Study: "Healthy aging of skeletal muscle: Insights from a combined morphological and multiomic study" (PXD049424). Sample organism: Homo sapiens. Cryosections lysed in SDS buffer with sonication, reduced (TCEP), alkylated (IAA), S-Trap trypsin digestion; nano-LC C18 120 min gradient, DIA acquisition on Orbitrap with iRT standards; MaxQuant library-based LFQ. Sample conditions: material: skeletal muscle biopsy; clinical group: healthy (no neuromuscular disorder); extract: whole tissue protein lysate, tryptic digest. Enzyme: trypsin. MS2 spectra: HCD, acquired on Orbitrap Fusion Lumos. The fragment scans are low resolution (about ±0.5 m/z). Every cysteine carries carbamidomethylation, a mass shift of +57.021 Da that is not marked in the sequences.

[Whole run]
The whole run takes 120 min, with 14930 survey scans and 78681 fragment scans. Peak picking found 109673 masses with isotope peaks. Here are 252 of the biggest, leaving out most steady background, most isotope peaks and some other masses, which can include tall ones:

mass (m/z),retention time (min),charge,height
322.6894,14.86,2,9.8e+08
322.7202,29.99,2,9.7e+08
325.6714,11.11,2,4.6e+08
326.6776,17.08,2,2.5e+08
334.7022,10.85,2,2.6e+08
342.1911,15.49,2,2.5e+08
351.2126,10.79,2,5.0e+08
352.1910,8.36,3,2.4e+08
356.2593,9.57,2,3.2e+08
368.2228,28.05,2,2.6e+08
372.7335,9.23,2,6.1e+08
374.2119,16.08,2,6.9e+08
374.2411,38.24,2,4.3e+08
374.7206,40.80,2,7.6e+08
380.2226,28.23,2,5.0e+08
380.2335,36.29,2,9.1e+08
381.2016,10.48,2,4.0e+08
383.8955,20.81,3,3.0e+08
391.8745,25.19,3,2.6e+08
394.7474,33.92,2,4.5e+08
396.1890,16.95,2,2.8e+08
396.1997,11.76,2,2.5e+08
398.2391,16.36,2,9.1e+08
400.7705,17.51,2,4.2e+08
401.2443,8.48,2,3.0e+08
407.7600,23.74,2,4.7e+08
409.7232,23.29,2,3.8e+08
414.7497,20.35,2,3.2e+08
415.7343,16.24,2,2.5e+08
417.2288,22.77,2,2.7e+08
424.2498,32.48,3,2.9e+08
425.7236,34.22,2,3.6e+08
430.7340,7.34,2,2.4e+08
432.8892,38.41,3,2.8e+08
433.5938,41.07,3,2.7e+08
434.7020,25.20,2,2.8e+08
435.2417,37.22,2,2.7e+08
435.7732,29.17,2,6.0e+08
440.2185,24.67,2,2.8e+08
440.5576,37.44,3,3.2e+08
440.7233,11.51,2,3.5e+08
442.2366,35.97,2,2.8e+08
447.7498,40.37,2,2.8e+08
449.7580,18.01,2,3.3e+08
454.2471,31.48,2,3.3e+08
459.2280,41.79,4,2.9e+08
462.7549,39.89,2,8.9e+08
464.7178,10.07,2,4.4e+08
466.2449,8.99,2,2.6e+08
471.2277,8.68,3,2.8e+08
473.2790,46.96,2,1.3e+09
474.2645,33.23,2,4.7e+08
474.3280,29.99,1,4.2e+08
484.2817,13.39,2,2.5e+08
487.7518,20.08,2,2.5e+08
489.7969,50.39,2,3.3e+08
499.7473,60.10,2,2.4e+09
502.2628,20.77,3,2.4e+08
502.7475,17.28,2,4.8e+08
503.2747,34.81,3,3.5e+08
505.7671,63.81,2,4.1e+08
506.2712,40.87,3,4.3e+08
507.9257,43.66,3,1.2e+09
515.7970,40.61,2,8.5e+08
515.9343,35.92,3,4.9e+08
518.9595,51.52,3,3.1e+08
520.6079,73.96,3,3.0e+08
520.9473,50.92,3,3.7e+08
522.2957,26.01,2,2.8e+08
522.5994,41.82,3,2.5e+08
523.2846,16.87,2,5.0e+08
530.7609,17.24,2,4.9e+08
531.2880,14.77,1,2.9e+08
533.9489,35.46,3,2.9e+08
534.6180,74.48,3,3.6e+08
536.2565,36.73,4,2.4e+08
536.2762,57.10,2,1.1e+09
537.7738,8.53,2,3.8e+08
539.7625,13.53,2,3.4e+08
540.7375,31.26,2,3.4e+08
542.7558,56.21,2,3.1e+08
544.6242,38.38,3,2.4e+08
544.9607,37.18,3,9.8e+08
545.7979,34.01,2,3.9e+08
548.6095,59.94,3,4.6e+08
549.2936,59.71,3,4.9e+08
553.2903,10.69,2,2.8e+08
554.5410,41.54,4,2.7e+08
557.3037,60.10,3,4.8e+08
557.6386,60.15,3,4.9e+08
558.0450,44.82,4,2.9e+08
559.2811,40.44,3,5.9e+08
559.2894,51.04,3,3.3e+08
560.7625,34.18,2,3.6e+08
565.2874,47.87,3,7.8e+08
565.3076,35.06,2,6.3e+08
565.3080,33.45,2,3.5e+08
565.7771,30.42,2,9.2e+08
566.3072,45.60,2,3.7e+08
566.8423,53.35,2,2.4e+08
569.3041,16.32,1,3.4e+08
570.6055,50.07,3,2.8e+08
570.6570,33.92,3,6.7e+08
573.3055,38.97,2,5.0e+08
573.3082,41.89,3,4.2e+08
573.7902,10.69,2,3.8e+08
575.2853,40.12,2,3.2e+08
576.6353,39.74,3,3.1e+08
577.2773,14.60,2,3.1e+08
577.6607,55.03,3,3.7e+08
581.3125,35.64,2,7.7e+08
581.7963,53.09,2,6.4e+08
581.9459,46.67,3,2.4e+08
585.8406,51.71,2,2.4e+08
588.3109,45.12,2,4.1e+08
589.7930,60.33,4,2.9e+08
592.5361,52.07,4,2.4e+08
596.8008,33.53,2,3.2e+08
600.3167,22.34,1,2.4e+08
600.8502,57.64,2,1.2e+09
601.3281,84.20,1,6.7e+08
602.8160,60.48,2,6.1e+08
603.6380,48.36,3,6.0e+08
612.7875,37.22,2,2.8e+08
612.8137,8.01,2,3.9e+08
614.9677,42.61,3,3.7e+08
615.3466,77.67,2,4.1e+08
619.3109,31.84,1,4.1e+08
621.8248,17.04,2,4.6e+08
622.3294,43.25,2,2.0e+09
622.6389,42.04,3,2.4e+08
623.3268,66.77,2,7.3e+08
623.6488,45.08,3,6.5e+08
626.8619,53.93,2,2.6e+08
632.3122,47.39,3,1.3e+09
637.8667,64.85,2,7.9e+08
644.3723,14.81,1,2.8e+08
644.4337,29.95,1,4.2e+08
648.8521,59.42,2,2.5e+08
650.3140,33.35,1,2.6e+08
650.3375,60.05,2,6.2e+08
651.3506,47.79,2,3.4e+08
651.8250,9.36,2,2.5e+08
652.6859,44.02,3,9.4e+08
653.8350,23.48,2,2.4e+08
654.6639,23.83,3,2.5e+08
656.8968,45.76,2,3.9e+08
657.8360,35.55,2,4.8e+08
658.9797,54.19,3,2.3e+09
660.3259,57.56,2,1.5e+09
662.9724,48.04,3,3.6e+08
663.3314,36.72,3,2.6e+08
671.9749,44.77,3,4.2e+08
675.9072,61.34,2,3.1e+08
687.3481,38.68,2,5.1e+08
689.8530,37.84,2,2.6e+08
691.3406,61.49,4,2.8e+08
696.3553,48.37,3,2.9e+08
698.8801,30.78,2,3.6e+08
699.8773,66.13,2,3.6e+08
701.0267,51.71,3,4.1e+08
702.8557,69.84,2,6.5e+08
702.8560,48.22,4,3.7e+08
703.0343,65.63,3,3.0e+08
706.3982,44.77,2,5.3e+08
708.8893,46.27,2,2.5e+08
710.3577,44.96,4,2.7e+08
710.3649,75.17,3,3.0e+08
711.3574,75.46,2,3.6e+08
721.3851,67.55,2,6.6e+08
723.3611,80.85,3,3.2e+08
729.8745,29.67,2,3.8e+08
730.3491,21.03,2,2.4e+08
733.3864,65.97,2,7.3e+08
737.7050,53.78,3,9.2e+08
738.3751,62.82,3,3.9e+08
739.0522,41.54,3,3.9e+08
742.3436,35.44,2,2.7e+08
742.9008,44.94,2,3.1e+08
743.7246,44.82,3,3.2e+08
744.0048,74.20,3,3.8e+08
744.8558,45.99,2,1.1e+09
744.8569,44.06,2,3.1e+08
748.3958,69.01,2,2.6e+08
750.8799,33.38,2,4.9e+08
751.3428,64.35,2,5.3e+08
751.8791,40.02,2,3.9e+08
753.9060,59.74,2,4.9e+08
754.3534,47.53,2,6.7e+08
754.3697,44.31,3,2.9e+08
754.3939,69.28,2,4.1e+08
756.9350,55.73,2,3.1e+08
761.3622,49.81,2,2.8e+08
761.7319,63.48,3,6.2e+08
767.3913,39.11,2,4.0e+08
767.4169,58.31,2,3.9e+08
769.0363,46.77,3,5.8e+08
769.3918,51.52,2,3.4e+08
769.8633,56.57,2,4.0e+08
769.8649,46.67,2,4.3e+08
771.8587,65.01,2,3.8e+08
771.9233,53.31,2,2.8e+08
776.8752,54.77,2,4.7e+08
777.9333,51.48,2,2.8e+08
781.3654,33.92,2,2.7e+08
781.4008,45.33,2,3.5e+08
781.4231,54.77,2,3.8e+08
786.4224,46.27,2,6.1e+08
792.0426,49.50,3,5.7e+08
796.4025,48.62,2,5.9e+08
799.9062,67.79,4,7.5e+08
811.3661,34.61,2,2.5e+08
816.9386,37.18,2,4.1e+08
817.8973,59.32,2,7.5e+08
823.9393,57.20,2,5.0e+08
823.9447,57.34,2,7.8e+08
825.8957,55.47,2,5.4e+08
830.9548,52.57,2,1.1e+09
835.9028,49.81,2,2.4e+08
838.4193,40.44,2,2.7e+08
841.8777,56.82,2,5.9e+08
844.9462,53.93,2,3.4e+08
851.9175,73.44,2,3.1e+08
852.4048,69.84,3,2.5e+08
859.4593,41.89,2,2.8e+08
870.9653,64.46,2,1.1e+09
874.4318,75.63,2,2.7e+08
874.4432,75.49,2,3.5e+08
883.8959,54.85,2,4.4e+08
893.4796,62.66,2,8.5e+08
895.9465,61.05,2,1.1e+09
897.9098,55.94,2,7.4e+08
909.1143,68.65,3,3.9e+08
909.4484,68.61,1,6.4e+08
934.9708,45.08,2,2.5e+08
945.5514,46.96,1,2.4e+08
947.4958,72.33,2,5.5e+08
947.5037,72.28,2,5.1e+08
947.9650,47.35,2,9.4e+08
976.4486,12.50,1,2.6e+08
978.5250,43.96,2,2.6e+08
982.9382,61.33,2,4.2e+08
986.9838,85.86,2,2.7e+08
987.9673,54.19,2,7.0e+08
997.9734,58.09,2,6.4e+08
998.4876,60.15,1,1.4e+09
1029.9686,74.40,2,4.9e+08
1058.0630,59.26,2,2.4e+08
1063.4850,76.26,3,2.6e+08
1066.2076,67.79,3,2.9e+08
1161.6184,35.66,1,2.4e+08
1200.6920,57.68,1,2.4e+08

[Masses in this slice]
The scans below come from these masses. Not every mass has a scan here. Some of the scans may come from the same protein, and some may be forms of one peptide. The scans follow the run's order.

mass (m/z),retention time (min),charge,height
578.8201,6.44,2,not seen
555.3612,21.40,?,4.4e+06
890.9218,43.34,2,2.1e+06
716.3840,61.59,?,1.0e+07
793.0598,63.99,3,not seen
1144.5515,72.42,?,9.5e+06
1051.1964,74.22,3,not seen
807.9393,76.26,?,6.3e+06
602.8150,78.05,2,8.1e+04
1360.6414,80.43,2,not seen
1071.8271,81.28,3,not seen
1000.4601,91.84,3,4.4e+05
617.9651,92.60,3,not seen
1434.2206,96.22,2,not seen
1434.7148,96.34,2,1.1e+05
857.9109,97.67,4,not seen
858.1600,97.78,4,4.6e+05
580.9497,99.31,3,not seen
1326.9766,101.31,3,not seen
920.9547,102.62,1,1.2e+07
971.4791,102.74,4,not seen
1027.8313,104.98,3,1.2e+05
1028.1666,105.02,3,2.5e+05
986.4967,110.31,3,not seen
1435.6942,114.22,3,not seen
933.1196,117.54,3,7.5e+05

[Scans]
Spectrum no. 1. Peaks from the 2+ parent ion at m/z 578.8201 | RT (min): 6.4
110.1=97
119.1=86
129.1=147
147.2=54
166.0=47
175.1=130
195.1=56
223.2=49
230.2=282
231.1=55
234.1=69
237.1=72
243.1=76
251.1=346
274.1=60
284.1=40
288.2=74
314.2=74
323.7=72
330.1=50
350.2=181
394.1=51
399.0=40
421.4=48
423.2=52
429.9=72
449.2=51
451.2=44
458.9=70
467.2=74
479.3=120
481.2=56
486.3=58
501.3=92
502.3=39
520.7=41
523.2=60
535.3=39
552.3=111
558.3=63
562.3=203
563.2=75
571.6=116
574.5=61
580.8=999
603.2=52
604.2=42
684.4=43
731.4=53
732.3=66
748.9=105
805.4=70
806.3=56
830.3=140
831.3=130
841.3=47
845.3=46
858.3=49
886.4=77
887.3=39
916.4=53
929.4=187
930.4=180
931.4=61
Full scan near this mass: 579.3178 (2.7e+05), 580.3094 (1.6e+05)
Putative peptide: unknown

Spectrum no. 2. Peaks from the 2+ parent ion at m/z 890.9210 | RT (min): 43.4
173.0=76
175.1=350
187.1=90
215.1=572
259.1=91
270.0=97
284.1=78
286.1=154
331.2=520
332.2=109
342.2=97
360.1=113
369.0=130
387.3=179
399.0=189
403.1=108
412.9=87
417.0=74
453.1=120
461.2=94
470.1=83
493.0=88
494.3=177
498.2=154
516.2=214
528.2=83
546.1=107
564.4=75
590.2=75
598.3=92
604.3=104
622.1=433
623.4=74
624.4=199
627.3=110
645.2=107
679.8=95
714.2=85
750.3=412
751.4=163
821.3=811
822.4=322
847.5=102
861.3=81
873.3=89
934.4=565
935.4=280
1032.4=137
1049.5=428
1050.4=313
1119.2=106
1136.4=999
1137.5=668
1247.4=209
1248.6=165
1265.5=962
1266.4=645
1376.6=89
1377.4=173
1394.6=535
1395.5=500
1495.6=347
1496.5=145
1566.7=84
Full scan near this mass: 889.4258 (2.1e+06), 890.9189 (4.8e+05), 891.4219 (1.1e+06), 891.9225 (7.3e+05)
Putative peptide: VDATEESDLAQQYGVR
P(correct): 99%
Protein: Protein disulfide-isomerase (P4HB, P07237)
Ions assigned: 175.1 y1 | 187.1 a2 | 215.1 b2 | 286.1 b3 | 331.2 y3 | 369.0 b4-H2O | 387.3 b4 | 494.3 y4 | 498.2 b5-H2O | 516.2 b5 | 604.3 y5-H2O | 622.1 y5 | 624.4 y11-H2O++ | 627.3 b6-H2O | 645.2 b6 | 714.2 b7-H2O | 750.3 y6 | 751.4 y6 13C | 821.3 y7 | 822.4 y7 13C | 847.5 b8 | 934.4 y8 | 935.4 y8 13C | 1032.4 y9-NH3 | 1049.5 y9 | 1050.4 y9 13C | 1136.4 y10 | 1137.5 y10 13C | 1265.5 y11 | 1266.4 y11 13C | 1376.6 y12-H2O | 1394.6 y12 | 1395.5 y12 13C | 1495.6 y13 | 1496.5 y13 13C | 1566.7 y14

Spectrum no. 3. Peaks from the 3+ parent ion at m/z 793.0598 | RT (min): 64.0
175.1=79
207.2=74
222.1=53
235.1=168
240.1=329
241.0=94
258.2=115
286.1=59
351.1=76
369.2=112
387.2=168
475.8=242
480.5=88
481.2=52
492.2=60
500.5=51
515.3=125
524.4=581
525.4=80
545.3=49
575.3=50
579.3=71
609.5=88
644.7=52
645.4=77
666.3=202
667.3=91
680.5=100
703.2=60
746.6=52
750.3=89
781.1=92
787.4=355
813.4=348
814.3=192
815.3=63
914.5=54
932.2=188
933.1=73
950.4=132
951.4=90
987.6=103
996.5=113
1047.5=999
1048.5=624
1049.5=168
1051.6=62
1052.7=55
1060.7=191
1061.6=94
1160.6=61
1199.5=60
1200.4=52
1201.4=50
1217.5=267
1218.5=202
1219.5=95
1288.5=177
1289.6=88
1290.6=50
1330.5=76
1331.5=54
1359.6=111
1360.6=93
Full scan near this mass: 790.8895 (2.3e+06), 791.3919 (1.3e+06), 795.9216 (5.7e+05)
Putative peptide: unassigned

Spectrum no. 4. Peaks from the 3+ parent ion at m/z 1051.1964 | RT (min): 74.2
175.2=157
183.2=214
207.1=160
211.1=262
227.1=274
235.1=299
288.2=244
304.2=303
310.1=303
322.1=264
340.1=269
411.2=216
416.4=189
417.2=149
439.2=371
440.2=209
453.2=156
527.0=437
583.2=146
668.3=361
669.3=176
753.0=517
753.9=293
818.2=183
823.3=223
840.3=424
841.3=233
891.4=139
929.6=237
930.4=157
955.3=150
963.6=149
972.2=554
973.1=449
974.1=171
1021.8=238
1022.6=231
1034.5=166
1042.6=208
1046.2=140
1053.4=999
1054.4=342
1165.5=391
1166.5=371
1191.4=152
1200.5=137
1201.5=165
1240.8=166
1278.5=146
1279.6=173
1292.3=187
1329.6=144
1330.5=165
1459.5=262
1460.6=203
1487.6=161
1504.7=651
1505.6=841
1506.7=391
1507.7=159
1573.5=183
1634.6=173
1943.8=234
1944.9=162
Putative peptide: none found

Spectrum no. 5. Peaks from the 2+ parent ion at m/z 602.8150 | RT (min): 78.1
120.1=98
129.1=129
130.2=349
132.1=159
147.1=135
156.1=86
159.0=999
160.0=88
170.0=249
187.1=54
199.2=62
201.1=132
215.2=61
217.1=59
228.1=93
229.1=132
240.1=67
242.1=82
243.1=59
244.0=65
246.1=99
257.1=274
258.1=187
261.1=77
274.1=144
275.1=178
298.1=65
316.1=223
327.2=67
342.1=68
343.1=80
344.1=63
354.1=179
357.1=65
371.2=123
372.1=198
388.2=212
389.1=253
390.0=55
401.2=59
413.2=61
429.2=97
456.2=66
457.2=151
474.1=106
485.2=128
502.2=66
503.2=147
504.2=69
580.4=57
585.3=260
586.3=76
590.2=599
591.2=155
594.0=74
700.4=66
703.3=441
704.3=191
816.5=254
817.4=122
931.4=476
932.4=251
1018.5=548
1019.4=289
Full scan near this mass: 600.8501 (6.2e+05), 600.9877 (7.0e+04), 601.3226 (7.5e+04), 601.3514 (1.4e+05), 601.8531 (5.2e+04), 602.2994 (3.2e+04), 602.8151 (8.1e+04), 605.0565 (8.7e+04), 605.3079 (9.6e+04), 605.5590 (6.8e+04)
Putative peptide: WSDLLSDLQK
P(correct): 99%
Protein: ATP-dependent 6-phosphofructokinase, muscle type (PFKM, P08237)
Ions assigned: 147.1 y1 | 246.1 a2 | 257.1 y2-H2O | 274.1 b2 | 275.1 y2 | 371.2 y3-NH3 or b3-H2O | 388.2 y3 | 389.1 b3 | 390.0 b3 13C | 474.1 a4 | 485.2 y4-H2O | 502.2 b4 | 503.2 y4 | 590.2 y5 | 591.2 y5 13C | 594.0 precursor-H2O++ | 703.3 y6 | 704.3 y6 13C | 816.5 y7 | 931.4 y8 | 932.4 y8 13C | 1018.5 y9 | 1019.4 y9 13C

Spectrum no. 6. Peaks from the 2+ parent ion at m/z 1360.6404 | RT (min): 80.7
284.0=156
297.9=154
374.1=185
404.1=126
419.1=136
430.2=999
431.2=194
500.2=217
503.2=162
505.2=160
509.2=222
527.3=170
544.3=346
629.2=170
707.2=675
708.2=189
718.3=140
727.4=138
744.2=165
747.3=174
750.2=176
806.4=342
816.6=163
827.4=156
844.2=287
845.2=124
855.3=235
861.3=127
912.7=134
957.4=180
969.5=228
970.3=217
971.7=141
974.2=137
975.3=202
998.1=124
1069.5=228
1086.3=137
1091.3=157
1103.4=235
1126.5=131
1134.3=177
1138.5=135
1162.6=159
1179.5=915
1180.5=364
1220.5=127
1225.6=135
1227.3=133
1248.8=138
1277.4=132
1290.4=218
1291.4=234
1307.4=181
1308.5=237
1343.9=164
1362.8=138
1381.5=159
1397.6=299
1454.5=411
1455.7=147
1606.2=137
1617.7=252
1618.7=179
Putative peptide: TENCIENLEYFQPIYVYNPGEK
P(correct): 90%
Protein: Ecto-ADP-ribosyltransferase 3 (ART3, Q13508)
Ions assigned: 430.2 y4 | 431.2 y4 13C | 505.2 b4 | 544.3 y5 | 707.2 y6 | 708.2 y6 13C | 747.3 b6 | 806.4 y7 | 844.2 b7-NH3 | 845.2 b7-NH3 13C | 861.3 b7 | 957.4 b8-NH3 | 969.5 y8 | 974.2 b8 | 1086.3 b9-NH3 | 1103.4 b9 | 1162.6 y10-NH3 | 1179.5 y10 | 1180.5 y10 13C | 1307.4 y11 | 1454.5 y12 | 1455.7 y12 13C | 1617.7 y13 | 1618.7 y13 13C

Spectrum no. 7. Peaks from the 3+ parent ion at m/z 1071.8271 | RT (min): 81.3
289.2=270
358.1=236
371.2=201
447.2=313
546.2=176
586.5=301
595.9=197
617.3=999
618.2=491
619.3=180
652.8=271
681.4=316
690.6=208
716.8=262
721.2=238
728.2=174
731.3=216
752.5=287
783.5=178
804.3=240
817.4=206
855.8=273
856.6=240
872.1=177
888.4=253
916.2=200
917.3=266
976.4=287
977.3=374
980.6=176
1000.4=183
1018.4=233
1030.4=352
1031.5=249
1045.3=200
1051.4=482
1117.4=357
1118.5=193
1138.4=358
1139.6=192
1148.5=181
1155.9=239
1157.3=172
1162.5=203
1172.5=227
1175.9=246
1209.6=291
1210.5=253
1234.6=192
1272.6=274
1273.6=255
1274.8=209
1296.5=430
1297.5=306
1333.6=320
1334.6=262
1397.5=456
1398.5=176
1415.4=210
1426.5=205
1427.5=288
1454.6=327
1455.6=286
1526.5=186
Putative peptide: HGFESGDFVSFSEVQGMVELNGNQPMEIK as its M+1 isotope
P(correct): 80%
Protein: Ubiquitin-like modifier-activating enzyme 1 (UBA1, P22314), if the peptide is right
Ions assigned: 371.2 y3-H2O | 617.3 y5 | 618.2 y5 13C | 855.8 b16++ | 976.4 b9 | 1030.4 y9 | 1031.5 y9 13C | 1045.3 b10-H2O | 1234.6 b23++ | 1272.6 y11 | 1273.6 y11 13C | 1426.5 b13

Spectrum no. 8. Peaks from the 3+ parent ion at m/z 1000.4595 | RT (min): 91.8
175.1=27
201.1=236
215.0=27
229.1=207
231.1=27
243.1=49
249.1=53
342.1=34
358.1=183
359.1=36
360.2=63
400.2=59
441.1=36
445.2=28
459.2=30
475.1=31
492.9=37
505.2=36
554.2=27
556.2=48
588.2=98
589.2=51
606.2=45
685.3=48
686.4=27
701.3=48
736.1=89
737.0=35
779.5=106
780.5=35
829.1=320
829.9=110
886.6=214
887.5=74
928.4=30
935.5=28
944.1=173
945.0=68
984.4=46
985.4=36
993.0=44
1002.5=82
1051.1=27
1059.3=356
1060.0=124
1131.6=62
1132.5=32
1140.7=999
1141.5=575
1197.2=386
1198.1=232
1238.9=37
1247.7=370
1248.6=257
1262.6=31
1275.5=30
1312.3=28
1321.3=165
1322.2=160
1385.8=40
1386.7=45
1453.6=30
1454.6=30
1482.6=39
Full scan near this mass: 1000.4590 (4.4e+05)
Putative peptide: DLEFTIYDDDDVSPFLEGLEERPQR as its M+1 isotope
P(correct): 90%
Protein: Proteasome subunit alpha type-1 (PSMA1, P25786)
Ions assigned: 175.1 y1 | 201.1 a2 | 229.1 b2 | 358.1 b3 | 359.1 b3 13C | 400.2 y3 | 492.9 y8++ | 505.2 b4 | 556.2 y4 | 588.2 b5-H2O | 606.2 b5 | 685.3 y5 | 686.4 y5 13C | 701.3 b6-H2O | 736.1 y12++ | 779.5 y13++ | 829.1 y14++ | 886.6 y15++ | 944.1 y16++ | 984.4 y8 | 985.4 y8 13C | 1059.3 y18++ | 1140.7 y19++ | 1197.2 y20++ | 1247.7 y21++ | 1321.3 y22++ | 1385.8 y23++

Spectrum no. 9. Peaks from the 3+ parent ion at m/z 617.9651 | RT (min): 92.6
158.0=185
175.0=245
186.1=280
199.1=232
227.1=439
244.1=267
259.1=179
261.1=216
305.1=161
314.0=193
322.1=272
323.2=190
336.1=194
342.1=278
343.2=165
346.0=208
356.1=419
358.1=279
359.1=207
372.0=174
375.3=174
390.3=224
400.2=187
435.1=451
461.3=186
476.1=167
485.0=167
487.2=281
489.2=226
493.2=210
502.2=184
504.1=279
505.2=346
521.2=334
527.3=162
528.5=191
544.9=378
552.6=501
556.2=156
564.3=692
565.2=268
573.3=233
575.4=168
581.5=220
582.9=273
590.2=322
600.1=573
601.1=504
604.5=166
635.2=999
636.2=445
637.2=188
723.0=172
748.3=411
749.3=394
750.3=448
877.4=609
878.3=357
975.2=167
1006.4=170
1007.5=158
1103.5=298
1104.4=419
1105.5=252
Putative peptide: NADGYIDPEELAEIFR
P(correct): 99%
Protein: Troponin C, skeletal muscle (TNNC2, P02585)
Ions assigned: 158.0 a2 or y1-NH3 | 175.0 y1 | 186.1 b2 | 305.1 y2-NH3 | 322.1 y2 | 358.1 b4 | 435.1 y3 | 504.1 b5-NH3 or y8++ | 521.2 b5 | 552.6 b10++ or y9++ | 564.3 y4 | 565.2 y4 13C | 600.1 b11-H2O++ | 635.2 y5 | 636.2 y5 13C | 748.3 y6 | 877.4 y7 | 878.3 y7 13C | 975.2 b9 | 1006.4 y8 | 1103.5 y9 | 1104.4 b10 | 1105.5 b10 13C

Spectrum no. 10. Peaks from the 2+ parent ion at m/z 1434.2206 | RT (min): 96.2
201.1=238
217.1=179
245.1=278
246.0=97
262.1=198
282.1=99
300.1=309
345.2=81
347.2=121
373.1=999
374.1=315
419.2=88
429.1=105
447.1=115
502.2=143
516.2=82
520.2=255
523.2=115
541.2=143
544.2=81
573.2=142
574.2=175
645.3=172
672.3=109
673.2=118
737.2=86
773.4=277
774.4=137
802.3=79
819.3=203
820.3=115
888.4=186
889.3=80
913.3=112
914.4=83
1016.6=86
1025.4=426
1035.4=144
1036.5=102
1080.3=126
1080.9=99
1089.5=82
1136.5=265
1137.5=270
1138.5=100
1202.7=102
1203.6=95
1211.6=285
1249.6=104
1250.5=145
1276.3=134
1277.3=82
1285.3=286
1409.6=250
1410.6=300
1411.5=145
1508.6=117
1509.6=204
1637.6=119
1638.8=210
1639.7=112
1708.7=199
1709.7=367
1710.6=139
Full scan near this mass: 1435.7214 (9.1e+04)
Putative peptide: EAVFPFQPGSVAEVCITFDQANLTVK
P(correct): 99%
Protein: Galectin-1 (LGALS1, P09382)
Ions assigned: 201.1 b2 | 282.1 b3-H2O | 300.1 b3 | 347.2 y3 | 419.2 a4 | 429.1 b4-H2O | 447.1 b4 | 516.2 a5 | 544.2 b5 | 574.2 y5 | 645.3 y6 | 673.2 b6-H2O | 773.4 y7 | 774.4 y7 13C | 802.3 b7-NH3 | 819.3 b7 | 820.3 b7 13C | 888.4 y8 | 889.3 y8 13C | 1025.4 y19++ | 1035.4 y9 | 1036.5 y9 13C | 1136.5 y10 | 1249.6 y11 | 1409.6 y12 | 1508.6 y13 | 1637.6 y14 | 1708.7 y15

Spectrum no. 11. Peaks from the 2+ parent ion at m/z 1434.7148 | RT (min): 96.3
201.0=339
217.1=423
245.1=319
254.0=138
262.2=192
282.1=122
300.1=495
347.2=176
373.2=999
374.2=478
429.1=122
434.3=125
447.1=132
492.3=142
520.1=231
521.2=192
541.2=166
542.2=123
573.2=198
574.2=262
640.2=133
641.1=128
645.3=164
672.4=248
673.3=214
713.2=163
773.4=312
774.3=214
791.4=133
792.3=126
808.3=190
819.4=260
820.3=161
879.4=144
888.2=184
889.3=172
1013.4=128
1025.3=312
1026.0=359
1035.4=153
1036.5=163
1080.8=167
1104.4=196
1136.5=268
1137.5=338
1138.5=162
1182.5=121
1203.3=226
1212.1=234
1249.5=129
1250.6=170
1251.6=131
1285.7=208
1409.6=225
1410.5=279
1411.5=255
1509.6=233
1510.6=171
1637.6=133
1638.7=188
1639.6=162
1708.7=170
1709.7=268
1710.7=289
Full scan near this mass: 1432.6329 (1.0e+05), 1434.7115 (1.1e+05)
Against scan 10, the neutral mass is about 0.99 Da heavier. The peaks in common include scan 10's b2, b3, b4, b7, y3, y5, y6 and y19++.
Putative peptide: EAVFPFQPGSVAEVCITFDQ[+0.9840]ANLTVK
P(correct): 75%
Alternatives: EAVFPFQPGSVAEVCITFDQANLTVK as its M+1 isotope, probability 15%
Protein: Galectin-1 (LGALS1, P09382)
Ions assigned for the first candidate: 201.0 b2 | 282.1 b3-H2O | 300.1 b3 | 347.2 y3 | 429.1 b4-H2O | 447.1 b4 | 574.2 y5 | 645.3 y6 | 774.3 y7 | 791.4 a7 | 819.4 b7 | 820.3 b7 13C | 889.3 y8 | 1025.3 y19++ | 1036.5 y9 | 1137.5 y10 | 1138.5 y10 13C | 1250.6 y11 | 1251.6 y11 13C | 1410.5 y12 | 1411.5 y12 13C | 1509.6 y13 | 1510.6 y13 13C | 1638.7 y14 | 1639.6 y14 13C | 1709.7 y15 | 1710.7 y15 13C

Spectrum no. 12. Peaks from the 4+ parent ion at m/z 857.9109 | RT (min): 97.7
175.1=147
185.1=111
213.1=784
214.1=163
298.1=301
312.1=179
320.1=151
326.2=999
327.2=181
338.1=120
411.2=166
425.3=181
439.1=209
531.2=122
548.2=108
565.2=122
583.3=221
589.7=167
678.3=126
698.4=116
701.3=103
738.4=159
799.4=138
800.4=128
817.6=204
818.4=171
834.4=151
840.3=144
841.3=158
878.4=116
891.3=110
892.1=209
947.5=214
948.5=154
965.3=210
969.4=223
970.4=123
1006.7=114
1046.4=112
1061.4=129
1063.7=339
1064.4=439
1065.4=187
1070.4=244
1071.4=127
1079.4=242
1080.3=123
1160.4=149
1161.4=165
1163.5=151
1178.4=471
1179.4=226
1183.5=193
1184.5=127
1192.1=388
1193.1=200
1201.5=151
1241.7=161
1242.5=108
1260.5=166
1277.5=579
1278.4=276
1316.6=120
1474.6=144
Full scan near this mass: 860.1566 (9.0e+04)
Putative peptide: SSYLNIVGLVGSIDNDFCGTDMTIGTDSALHR
P(correct): 99%
Protein: ATP-dependent 6-phosphofructokinase, muscle type (PFKM, P08237)
Ions assigned: 175.1 y1 | 213.1 y3++ | 312.1 y2 | 320.1 b3-H2O | 338.1 b3 | 425.3 y3 | 548.2 b5-NH3 | 565.2 b5 | 583.3 y5 | 678.3 b6 | 698.4 y6 | 799.4 y7 | 834.4 b8 | 891.3 y16++ | 947.5 b9 | 948.5 b9 13C | 969.4 y9 | 970.4 y9 13C | 1006.7 b19++ | 1046.4 b10 | 1063.7 y19++ | 1070.4 y10 | 1071.4 y10 13C | 1163.5 y21++ | 1192.1 y22++ | 1201.5 y11 | 1241.7 y23++ | 1316.6 y12 | 1474.6 y14

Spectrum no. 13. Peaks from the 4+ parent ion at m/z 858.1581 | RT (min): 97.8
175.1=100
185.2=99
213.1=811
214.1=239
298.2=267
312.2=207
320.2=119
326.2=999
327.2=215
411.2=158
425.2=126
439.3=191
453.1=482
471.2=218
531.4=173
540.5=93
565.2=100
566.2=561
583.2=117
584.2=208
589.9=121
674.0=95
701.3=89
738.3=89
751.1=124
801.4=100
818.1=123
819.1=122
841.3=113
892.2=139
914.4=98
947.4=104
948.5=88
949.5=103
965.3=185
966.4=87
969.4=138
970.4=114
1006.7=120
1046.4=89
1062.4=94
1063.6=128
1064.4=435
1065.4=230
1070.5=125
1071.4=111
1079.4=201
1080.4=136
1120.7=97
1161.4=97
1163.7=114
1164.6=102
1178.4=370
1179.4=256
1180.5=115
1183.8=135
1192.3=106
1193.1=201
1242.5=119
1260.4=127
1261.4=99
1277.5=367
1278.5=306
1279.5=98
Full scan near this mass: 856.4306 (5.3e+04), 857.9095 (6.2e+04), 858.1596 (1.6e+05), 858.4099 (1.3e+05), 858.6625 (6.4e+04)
Putative peptide: SSYLNIVGLVGSIDNDFCGTDMTIGTDSALHR as its M+1 isotope
P(correct): 25%
Alternatives: SSYLNIVGLVGSIDN[+0.9840]DFCGTDMTIGTDSALHR, probability 10%
Protein: ATP-dependent 6-phosphofructokinase, muscle type (PFKM, P08237), if the peptide is right
Ions assigned for the first candidate: 175.1 y1 or b2 | 213.1 y3++ | 312.2 y2 | 320.2 b3-H2O | 425.2 y3 | 565.2 b5 | 583.2 y5 | 818.1 y15++ | 947.4 b9 | 969.4 y9 | 1006.7 b19++ | 1046.4 b10 | 1063.6 y19++ | 1070.5 y10 | 1163.7 y21++ | 1192.3 y22++

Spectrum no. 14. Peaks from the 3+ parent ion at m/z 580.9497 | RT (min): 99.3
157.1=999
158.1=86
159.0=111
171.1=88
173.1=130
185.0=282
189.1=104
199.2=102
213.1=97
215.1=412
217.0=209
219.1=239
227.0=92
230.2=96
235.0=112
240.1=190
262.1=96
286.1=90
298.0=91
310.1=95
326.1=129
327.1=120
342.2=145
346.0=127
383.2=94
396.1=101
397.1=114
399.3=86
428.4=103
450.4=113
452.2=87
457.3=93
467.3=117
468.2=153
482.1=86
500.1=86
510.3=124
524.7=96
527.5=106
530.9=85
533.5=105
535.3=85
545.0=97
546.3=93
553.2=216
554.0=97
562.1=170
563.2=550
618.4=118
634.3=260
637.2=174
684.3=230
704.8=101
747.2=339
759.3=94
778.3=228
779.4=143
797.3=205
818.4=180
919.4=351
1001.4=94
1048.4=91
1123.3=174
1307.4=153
Putative peptide: unidentified

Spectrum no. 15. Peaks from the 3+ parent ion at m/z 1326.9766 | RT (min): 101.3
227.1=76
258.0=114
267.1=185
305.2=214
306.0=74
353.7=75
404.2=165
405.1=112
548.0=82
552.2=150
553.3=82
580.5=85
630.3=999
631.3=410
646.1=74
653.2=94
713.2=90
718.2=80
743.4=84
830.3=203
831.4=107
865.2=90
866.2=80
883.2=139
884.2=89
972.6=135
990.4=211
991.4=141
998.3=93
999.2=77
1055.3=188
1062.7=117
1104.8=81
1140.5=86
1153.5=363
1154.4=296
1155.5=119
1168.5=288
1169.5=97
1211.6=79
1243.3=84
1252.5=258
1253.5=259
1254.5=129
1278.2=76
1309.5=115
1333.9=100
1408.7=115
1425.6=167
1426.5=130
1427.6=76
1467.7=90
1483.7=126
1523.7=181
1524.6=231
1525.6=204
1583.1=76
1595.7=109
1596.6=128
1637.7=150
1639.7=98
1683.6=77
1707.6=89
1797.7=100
Putative peptide: HEWVTTEN[+0.9840]GIGTVGISNFAQEALGDVVYCSLPEVGTK
P(correct): 95%
Protein: Glycine cleavage system H protein, mitochondrial (GCSH, P23434)
Ions assigned: 227.1 b3++ | 267.1 b2 | 305.2 y3 | 404.2 y4 | 552.2 b4 | 630.3 y6 | 631.3 y6 13C | 653.2 b5 | 713.2 b13++ | 743.4 y7 | 830.3 y8 | 831.4 y8 13C | 972.6 b18++ | 990.4 y9 | 991.4 y9 13C | 998.3 b8 | 1055.3 b9 | 1153.5 y10 | 1154.4 y10 13C | 1168.5 b10 | 1169.5 b10 13C | 1252.5 y11 | 1309.5 b12-NH3 | 1425.6 b13 | 1426.5 b13 13C | 1523.7 y14 | 1595.7 b15 | 1596.6 b15 13C

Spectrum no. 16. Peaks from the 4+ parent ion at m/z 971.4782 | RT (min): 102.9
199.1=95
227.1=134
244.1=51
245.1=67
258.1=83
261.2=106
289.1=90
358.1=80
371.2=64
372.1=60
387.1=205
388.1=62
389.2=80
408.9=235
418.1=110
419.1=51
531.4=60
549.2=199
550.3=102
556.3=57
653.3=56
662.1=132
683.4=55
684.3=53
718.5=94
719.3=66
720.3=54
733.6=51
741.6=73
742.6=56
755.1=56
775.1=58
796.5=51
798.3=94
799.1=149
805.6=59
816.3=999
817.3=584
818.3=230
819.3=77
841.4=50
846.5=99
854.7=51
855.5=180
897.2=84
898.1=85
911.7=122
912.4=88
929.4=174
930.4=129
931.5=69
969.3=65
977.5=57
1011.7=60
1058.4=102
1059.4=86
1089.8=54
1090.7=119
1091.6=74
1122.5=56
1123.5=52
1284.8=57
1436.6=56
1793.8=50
Putative peptide: ILCPGGEGFRPNPITVILEDIDECQELPGLCQGGK as its M+1 isotope
P(correct): 65%
Alternatives: ILCPGGEGFRPN[+0.9840]PITVILEDIDECQELPGLCQGGK, probability 15%
Protein: Fibrillin-1 (FBN1, P35555), if the peptide is right
Ions assigned for the first candidate: 199.1 a2 | 227.1 b2 | 244.1 y3-NH3 | 261.2 y3 | 371.2 y4-H2O | 387.1 b3 | 388.1 b3 13C | 389.2 y4 | 408.9 y8++ | 549.2 y5 | 662.1 y6 | 798.3 y8-H2O | 816.3 y8 | 817.3 y8 13C | 911.7 b17++ | 912.4 y9-NH3 | 929.4 y9 | 930.4 y9 13C | 1058.4 y10 | 1059.4 y10 13C

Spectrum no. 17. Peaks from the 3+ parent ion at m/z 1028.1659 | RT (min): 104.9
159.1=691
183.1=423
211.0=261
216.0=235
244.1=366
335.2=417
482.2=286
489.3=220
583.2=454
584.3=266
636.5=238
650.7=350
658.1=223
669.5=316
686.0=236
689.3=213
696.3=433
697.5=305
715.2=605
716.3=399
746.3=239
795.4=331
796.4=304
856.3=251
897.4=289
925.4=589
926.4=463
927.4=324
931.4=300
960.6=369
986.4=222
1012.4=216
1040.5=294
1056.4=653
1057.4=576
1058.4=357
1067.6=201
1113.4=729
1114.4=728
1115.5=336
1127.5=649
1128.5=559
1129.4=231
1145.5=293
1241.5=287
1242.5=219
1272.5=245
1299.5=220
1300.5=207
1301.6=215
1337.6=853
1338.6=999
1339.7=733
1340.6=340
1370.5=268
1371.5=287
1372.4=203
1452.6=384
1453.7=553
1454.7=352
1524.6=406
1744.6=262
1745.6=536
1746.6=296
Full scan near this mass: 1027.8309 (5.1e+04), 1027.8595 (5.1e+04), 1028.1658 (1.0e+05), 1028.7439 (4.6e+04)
Putative peptide: ERWENPLMGWASTADPLSNMVLTFSTK as its M+1 isotope
P(correct): 85%
Protein: NADH dehydrogenase [ubiquinone] iron-sulfur protein 4, mitochondrial (NDUFS4, O43181)
Ions assigned: 159.1 imm(W) | 335.2 y3 | 482.2 y4 | 583.2 y5 | 650.7 b10++ | 669.5 y12++ | 686.0 b11++ | 696.3 y6 | 715.2 b5 | 795.4 y7 | 856.3 y16++ | 897.4 a7 | 925.4 b7 | 926.4 y8 | 927.4 y8 13C | 1012.4 b18-H2O++ | 1040.5 y9 | 1056.4 b8 | 1113.4 b9 | 1127.5 y10 | 1128.5 y10 13C | 1299.5 b10 | 1337.6 y12 | 1370.5 b11 | 1371.5 b11 13C | 1452.6 y13 | 1744.6 b15

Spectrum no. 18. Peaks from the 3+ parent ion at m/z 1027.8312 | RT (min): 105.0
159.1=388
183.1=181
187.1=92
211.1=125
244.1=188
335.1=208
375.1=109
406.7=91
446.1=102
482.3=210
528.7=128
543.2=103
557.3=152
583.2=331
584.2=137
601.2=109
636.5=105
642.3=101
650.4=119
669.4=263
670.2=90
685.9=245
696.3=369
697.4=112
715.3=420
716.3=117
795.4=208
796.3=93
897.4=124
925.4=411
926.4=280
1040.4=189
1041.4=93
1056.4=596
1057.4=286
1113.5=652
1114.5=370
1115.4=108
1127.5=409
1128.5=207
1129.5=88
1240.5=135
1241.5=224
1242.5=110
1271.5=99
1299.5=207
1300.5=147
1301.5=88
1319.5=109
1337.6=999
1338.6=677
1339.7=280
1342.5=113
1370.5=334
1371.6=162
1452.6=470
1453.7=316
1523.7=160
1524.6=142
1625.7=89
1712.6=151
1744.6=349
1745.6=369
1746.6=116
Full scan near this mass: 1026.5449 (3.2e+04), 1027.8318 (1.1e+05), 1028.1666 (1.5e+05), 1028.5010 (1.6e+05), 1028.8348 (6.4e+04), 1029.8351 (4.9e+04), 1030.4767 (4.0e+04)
Putative peptide: ERWENPLMGWASTADPLSNMVLTFSTK
P(correct): 99%
Protein: NADH dehydrogenase [ubiquinone] iron-sulfur protein 4, mitochondrial (NDUFS4, O43181)
Ions assigned: 159.1 imm(W) | 335.1 y3 | 406.7 b6++ | 482.3 y4 | 528.7 b8++ | 557.3 b9++ | 583.2 y5 | 584.2 y5 13C | 601.2 b4 | 650.4 b10++ | 669.4 y12++ | 685.9 b11++ | 696.3 y6 | 697.4 y6 13C | 715.3 b5 | 716.3 b5 13C | 795.4 y7 | 796.3 y7 13C | 925.4 b7 | 926.4 y8 | 1040.4 y9 | 1041.4 y9 13C | 1056.4 b8 | 1057.4 b8 13C | 1113.5 b9 | 1114.5 b9 13C | 1127.5 y10 | 1128.5 y10 13C | 1240.5 y11 | 1271.5 a10 | 1299.5 b10 | 1337.6 y12 | 1338.6 y12 13C | 1342.5 a11 | 1370.5 b11 | 1371.6 b11 13C | 1452.6 y13 | 1453.7 y13 13C | 1523.7 y14 | 1524.6 y14 13C | 1744.6 b15 | 1745.6 b15 13C

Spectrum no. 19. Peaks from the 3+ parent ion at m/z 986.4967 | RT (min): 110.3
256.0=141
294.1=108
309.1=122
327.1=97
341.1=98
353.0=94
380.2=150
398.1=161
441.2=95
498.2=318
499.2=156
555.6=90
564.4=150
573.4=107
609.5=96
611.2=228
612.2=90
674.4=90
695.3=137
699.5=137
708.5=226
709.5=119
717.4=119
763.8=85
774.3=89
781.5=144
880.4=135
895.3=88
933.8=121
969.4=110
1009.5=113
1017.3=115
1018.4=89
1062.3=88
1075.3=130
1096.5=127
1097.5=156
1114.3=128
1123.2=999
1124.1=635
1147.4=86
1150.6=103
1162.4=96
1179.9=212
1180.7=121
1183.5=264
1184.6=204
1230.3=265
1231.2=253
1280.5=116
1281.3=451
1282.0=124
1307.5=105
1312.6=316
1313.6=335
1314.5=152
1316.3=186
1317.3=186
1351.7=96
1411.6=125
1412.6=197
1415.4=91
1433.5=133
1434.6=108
Putative peptide: TGPAATTLPDGAAAESLVESSEVAVIGFFK with a sodium ion in place of a proton (+21.982 Da); the site is not settled
P(correct): 90%
Protein: Protein disulfide-isomerase (P4HB, P07237)
Ions assigned: 256.0 b3 | 294.1 y2 | 327.1 b4 | 380.2 b5-H2O | 398.1 b5 | 441.2 y3 | 498.2 y4 | 611.2 y5 | 612.2 y5 13C | 695.3 b8-H2O | 717.4 y13++ | 781.5 y7 | 880.4 y8 | 1009.5 y9 | 1096.5 y10 | 1123.2 y22++ | 1179.9 y23++ | 1183.5 y11 | 1184.6 y11 13C | 1230.3 y24++ or b26++ | 1280.5 y25++ | 1316.3 y26++ | 1351.7 y27++ | 1411.6 b16 | 1433.5 y13 | 1434.6 y13 13C

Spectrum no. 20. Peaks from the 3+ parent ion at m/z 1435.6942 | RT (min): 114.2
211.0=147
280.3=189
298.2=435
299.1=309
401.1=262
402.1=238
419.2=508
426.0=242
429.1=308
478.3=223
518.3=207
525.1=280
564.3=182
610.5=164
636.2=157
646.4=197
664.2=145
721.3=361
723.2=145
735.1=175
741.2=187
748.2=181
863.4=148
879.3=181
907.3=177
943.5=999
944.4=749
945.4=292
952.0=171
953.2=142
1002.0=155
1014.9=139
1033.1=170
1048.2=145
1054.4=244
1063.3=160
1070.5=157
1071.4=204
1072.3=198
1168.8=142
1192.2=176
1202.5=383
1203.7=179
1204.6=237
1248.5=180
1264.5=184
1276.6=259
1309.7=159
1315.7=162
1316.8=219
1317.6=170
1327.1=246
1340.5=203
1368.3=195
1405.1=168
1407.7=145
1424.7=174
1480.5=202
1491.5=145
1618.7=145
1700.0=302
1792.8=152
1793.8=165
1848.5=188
Putative peptide: SPLMYEWYQEYYVGAAHGLAGIYYYLMQPSLQVSQGK as its M+1 isotope
P(correct): 85%
Alternatives: SPLMYEWYQ[+0.9840]EYYVGAAHGLAGIYYYLMQPSLQVSQGK, probability 5%
Protein: Glutathione S-transferase LANCL1 (LANCL1, O43813)
Ions assigned for the first candidate: 298.2 b3 | 401.1 y4-H2O or a4 | 419.2 y4 | 429.1 b4 | 518.3 y5 | 664.2 b10++ | 721.3 b6 | 907.3 b7 | 943.5 y9 | 944.4 y9 13C | 1070.5 b8 | 1202.5 y11 | 1203.7 y11 13C | 1248.5 y23++ | 1276.6 y24++ | 1315.7 y12 | 1405.1 b24-NH3++ or b24-H2O++ | 1407.7 y26++

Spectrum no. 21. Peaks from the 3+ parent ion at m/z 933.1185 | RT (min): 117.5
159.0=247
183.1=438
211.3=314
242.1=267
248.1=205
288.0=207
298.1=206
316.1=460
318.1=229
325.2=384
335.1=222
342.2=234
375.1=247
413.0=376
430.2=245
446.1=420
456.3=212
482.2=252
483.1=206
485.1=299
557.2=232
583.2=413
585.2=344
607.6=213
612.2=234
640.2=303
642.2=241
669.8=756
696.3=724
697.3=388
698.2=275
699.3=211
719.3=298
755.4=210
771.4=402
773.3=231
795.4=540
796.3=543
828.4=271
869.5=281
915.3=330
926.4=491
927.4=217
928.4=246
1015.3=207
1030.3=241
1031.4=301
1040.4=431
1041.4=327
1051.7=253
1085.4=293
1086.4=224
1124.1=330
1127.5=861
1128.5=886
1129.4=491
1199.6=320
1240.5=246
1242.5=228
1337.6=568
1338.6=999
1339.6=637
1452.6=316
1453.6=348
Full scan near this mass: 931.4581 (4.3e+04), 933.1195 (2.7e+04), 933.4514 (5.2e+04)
Putative peptide: WENPLMGWASTADPLSNMVLTFSTK as its M+1 isotope
P(correct): 85%
Alternatives: WENPLMGWASTADPLSN[+0.9840]MVLTFSTK, probability 5%
Protein: NADH dehydrogenase [ubiquinone] iron-sulfur protein 4, mitochondrial (NDUFS4, O43181)
Ions assigned for the first candidate: 159.0 imm(W) | 248.1 y2 | 288.0 a2 | 298.1 b2-H2O | 316.1 b2 | 318.1 y3-NH3 | 335.1 y3 | 430.2 b3 | 482.2 y4 | 583.2 y5 | 612.2 a5 | 640.2 b5 | 669.8 y12++ | 696.3 y6 | 697.3 y6 13C | 771.4 b6 | 795.4 y7 | 828.4 b7 | 926.4 y8 | 927.4 y8 13C | 1040.4 y9 | 1041.4 y9 13C | 1085.4 b9 | 1086.4 b9 13C | 1127.5 y10 | 1240.5 y11 | 1337.6 y12 | 1452.6 y13 | 1453.6 y13 13C

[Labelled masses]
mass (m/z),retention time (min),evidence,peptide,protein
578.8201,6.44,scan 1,unlabelled,-
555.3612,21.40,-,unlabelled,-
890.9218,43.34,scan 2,VDATEESDLAQQYGVR,P4HB
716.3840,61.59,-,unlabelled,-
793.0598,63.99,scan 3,unlabelled,-
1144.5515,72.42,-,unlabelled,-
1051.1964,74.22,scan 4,unlabelled,-
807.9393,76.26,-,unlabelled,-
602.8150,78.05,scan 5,WSDLLSDLQK,PFKM
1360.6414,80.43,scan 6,TENCIENLEYFQPIYVYNPGEK,ART3
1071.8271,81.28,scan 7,HGFESGDFVSFSEVQGMVELNGNQPMEIK as its M+1 isotope (uncertain),"UBA1, if the peptide is right"
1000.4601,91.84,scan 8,DLEFTIYDDDDVSPFLEGLEERPQR as its M+1 isotope,PSMA1
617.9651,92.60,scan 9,NADGYIDPEELAEIFR,TNNC2
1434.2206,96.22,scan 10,EAVFPFQPGSVAEVCITFDQANLTVK,LGALS1
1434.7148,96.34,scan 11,EAVFPFQPGSVAEVCITFDQ[+0.9840]ANLTVK (uncertain),LGALS1
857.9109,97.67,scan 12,SSYLNIVGLVGSIDNDFCGTDMTIGTDSALHR,PFKM
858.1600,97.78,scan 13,SSYLNIVGLVGSIDNDFCGTDMTIGTDSALHR as its M+1 isotope (only a guess),"PFKM, if the peptide is right"
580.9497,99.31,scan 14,unlabelled,-
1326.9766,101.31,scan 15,HEWVTTEN[+0.9840]GIGTVGISNFAQEALGDVVYCSLPEVGTK,GCSH
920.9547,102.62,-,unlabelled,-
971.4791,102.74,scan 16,ILCPGGEGFRPNPITVILEDIDECQELPGLCQGGK as its M+1 isotope (uncertain),"FBN1, if the peptide is right"
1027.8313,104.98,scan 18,ERWENPLMGWASTADPLSNMVLTFSTK,NDUFS4
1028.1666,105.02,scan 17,ERWENPLMGWASTADPLSNMVLTFSTK as its M+1 isotope,NDUFS4
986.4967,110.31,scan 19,"TGPAATTLPDGAAAESLVESSEVAVIGFFK plus a sodium ion in place of a proton (+21.982 Da), site not determined",P4HB
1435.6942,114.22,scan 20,SPLMYEWYQEYYVGAAHGLAGIYYYLMQPSLQVSQGK as its M+1 isotope (modification uncertain),LANCL1
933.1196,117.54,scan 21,WENPLMGWASTADPLSNMVLTFSTK as its M+1 isotope,NDUFS4

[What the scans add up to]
- Scans 2 and 19: 2 peptides of Protein disulfide-isomerase (P4HB, P07237). These scans cover residues 82-97 and 133-162 of its 508 residues.
- Scans 5 and 12: 2 peptides of ATP-dependent 6-phosphofructokinase, muscle type (PFKM, P08237). These scans cover residues 132-141 and 153-184 of its 780 residues. Scan 13 may belong here too.
- Scans 17, 18 and 21: 2 peptides of NADH dehydrogenase [ubiquinone] iron-sulfur protein 4, mitochondrial (NDUFS4, O43181). These scans cover residues 105-131 of its 175 residues.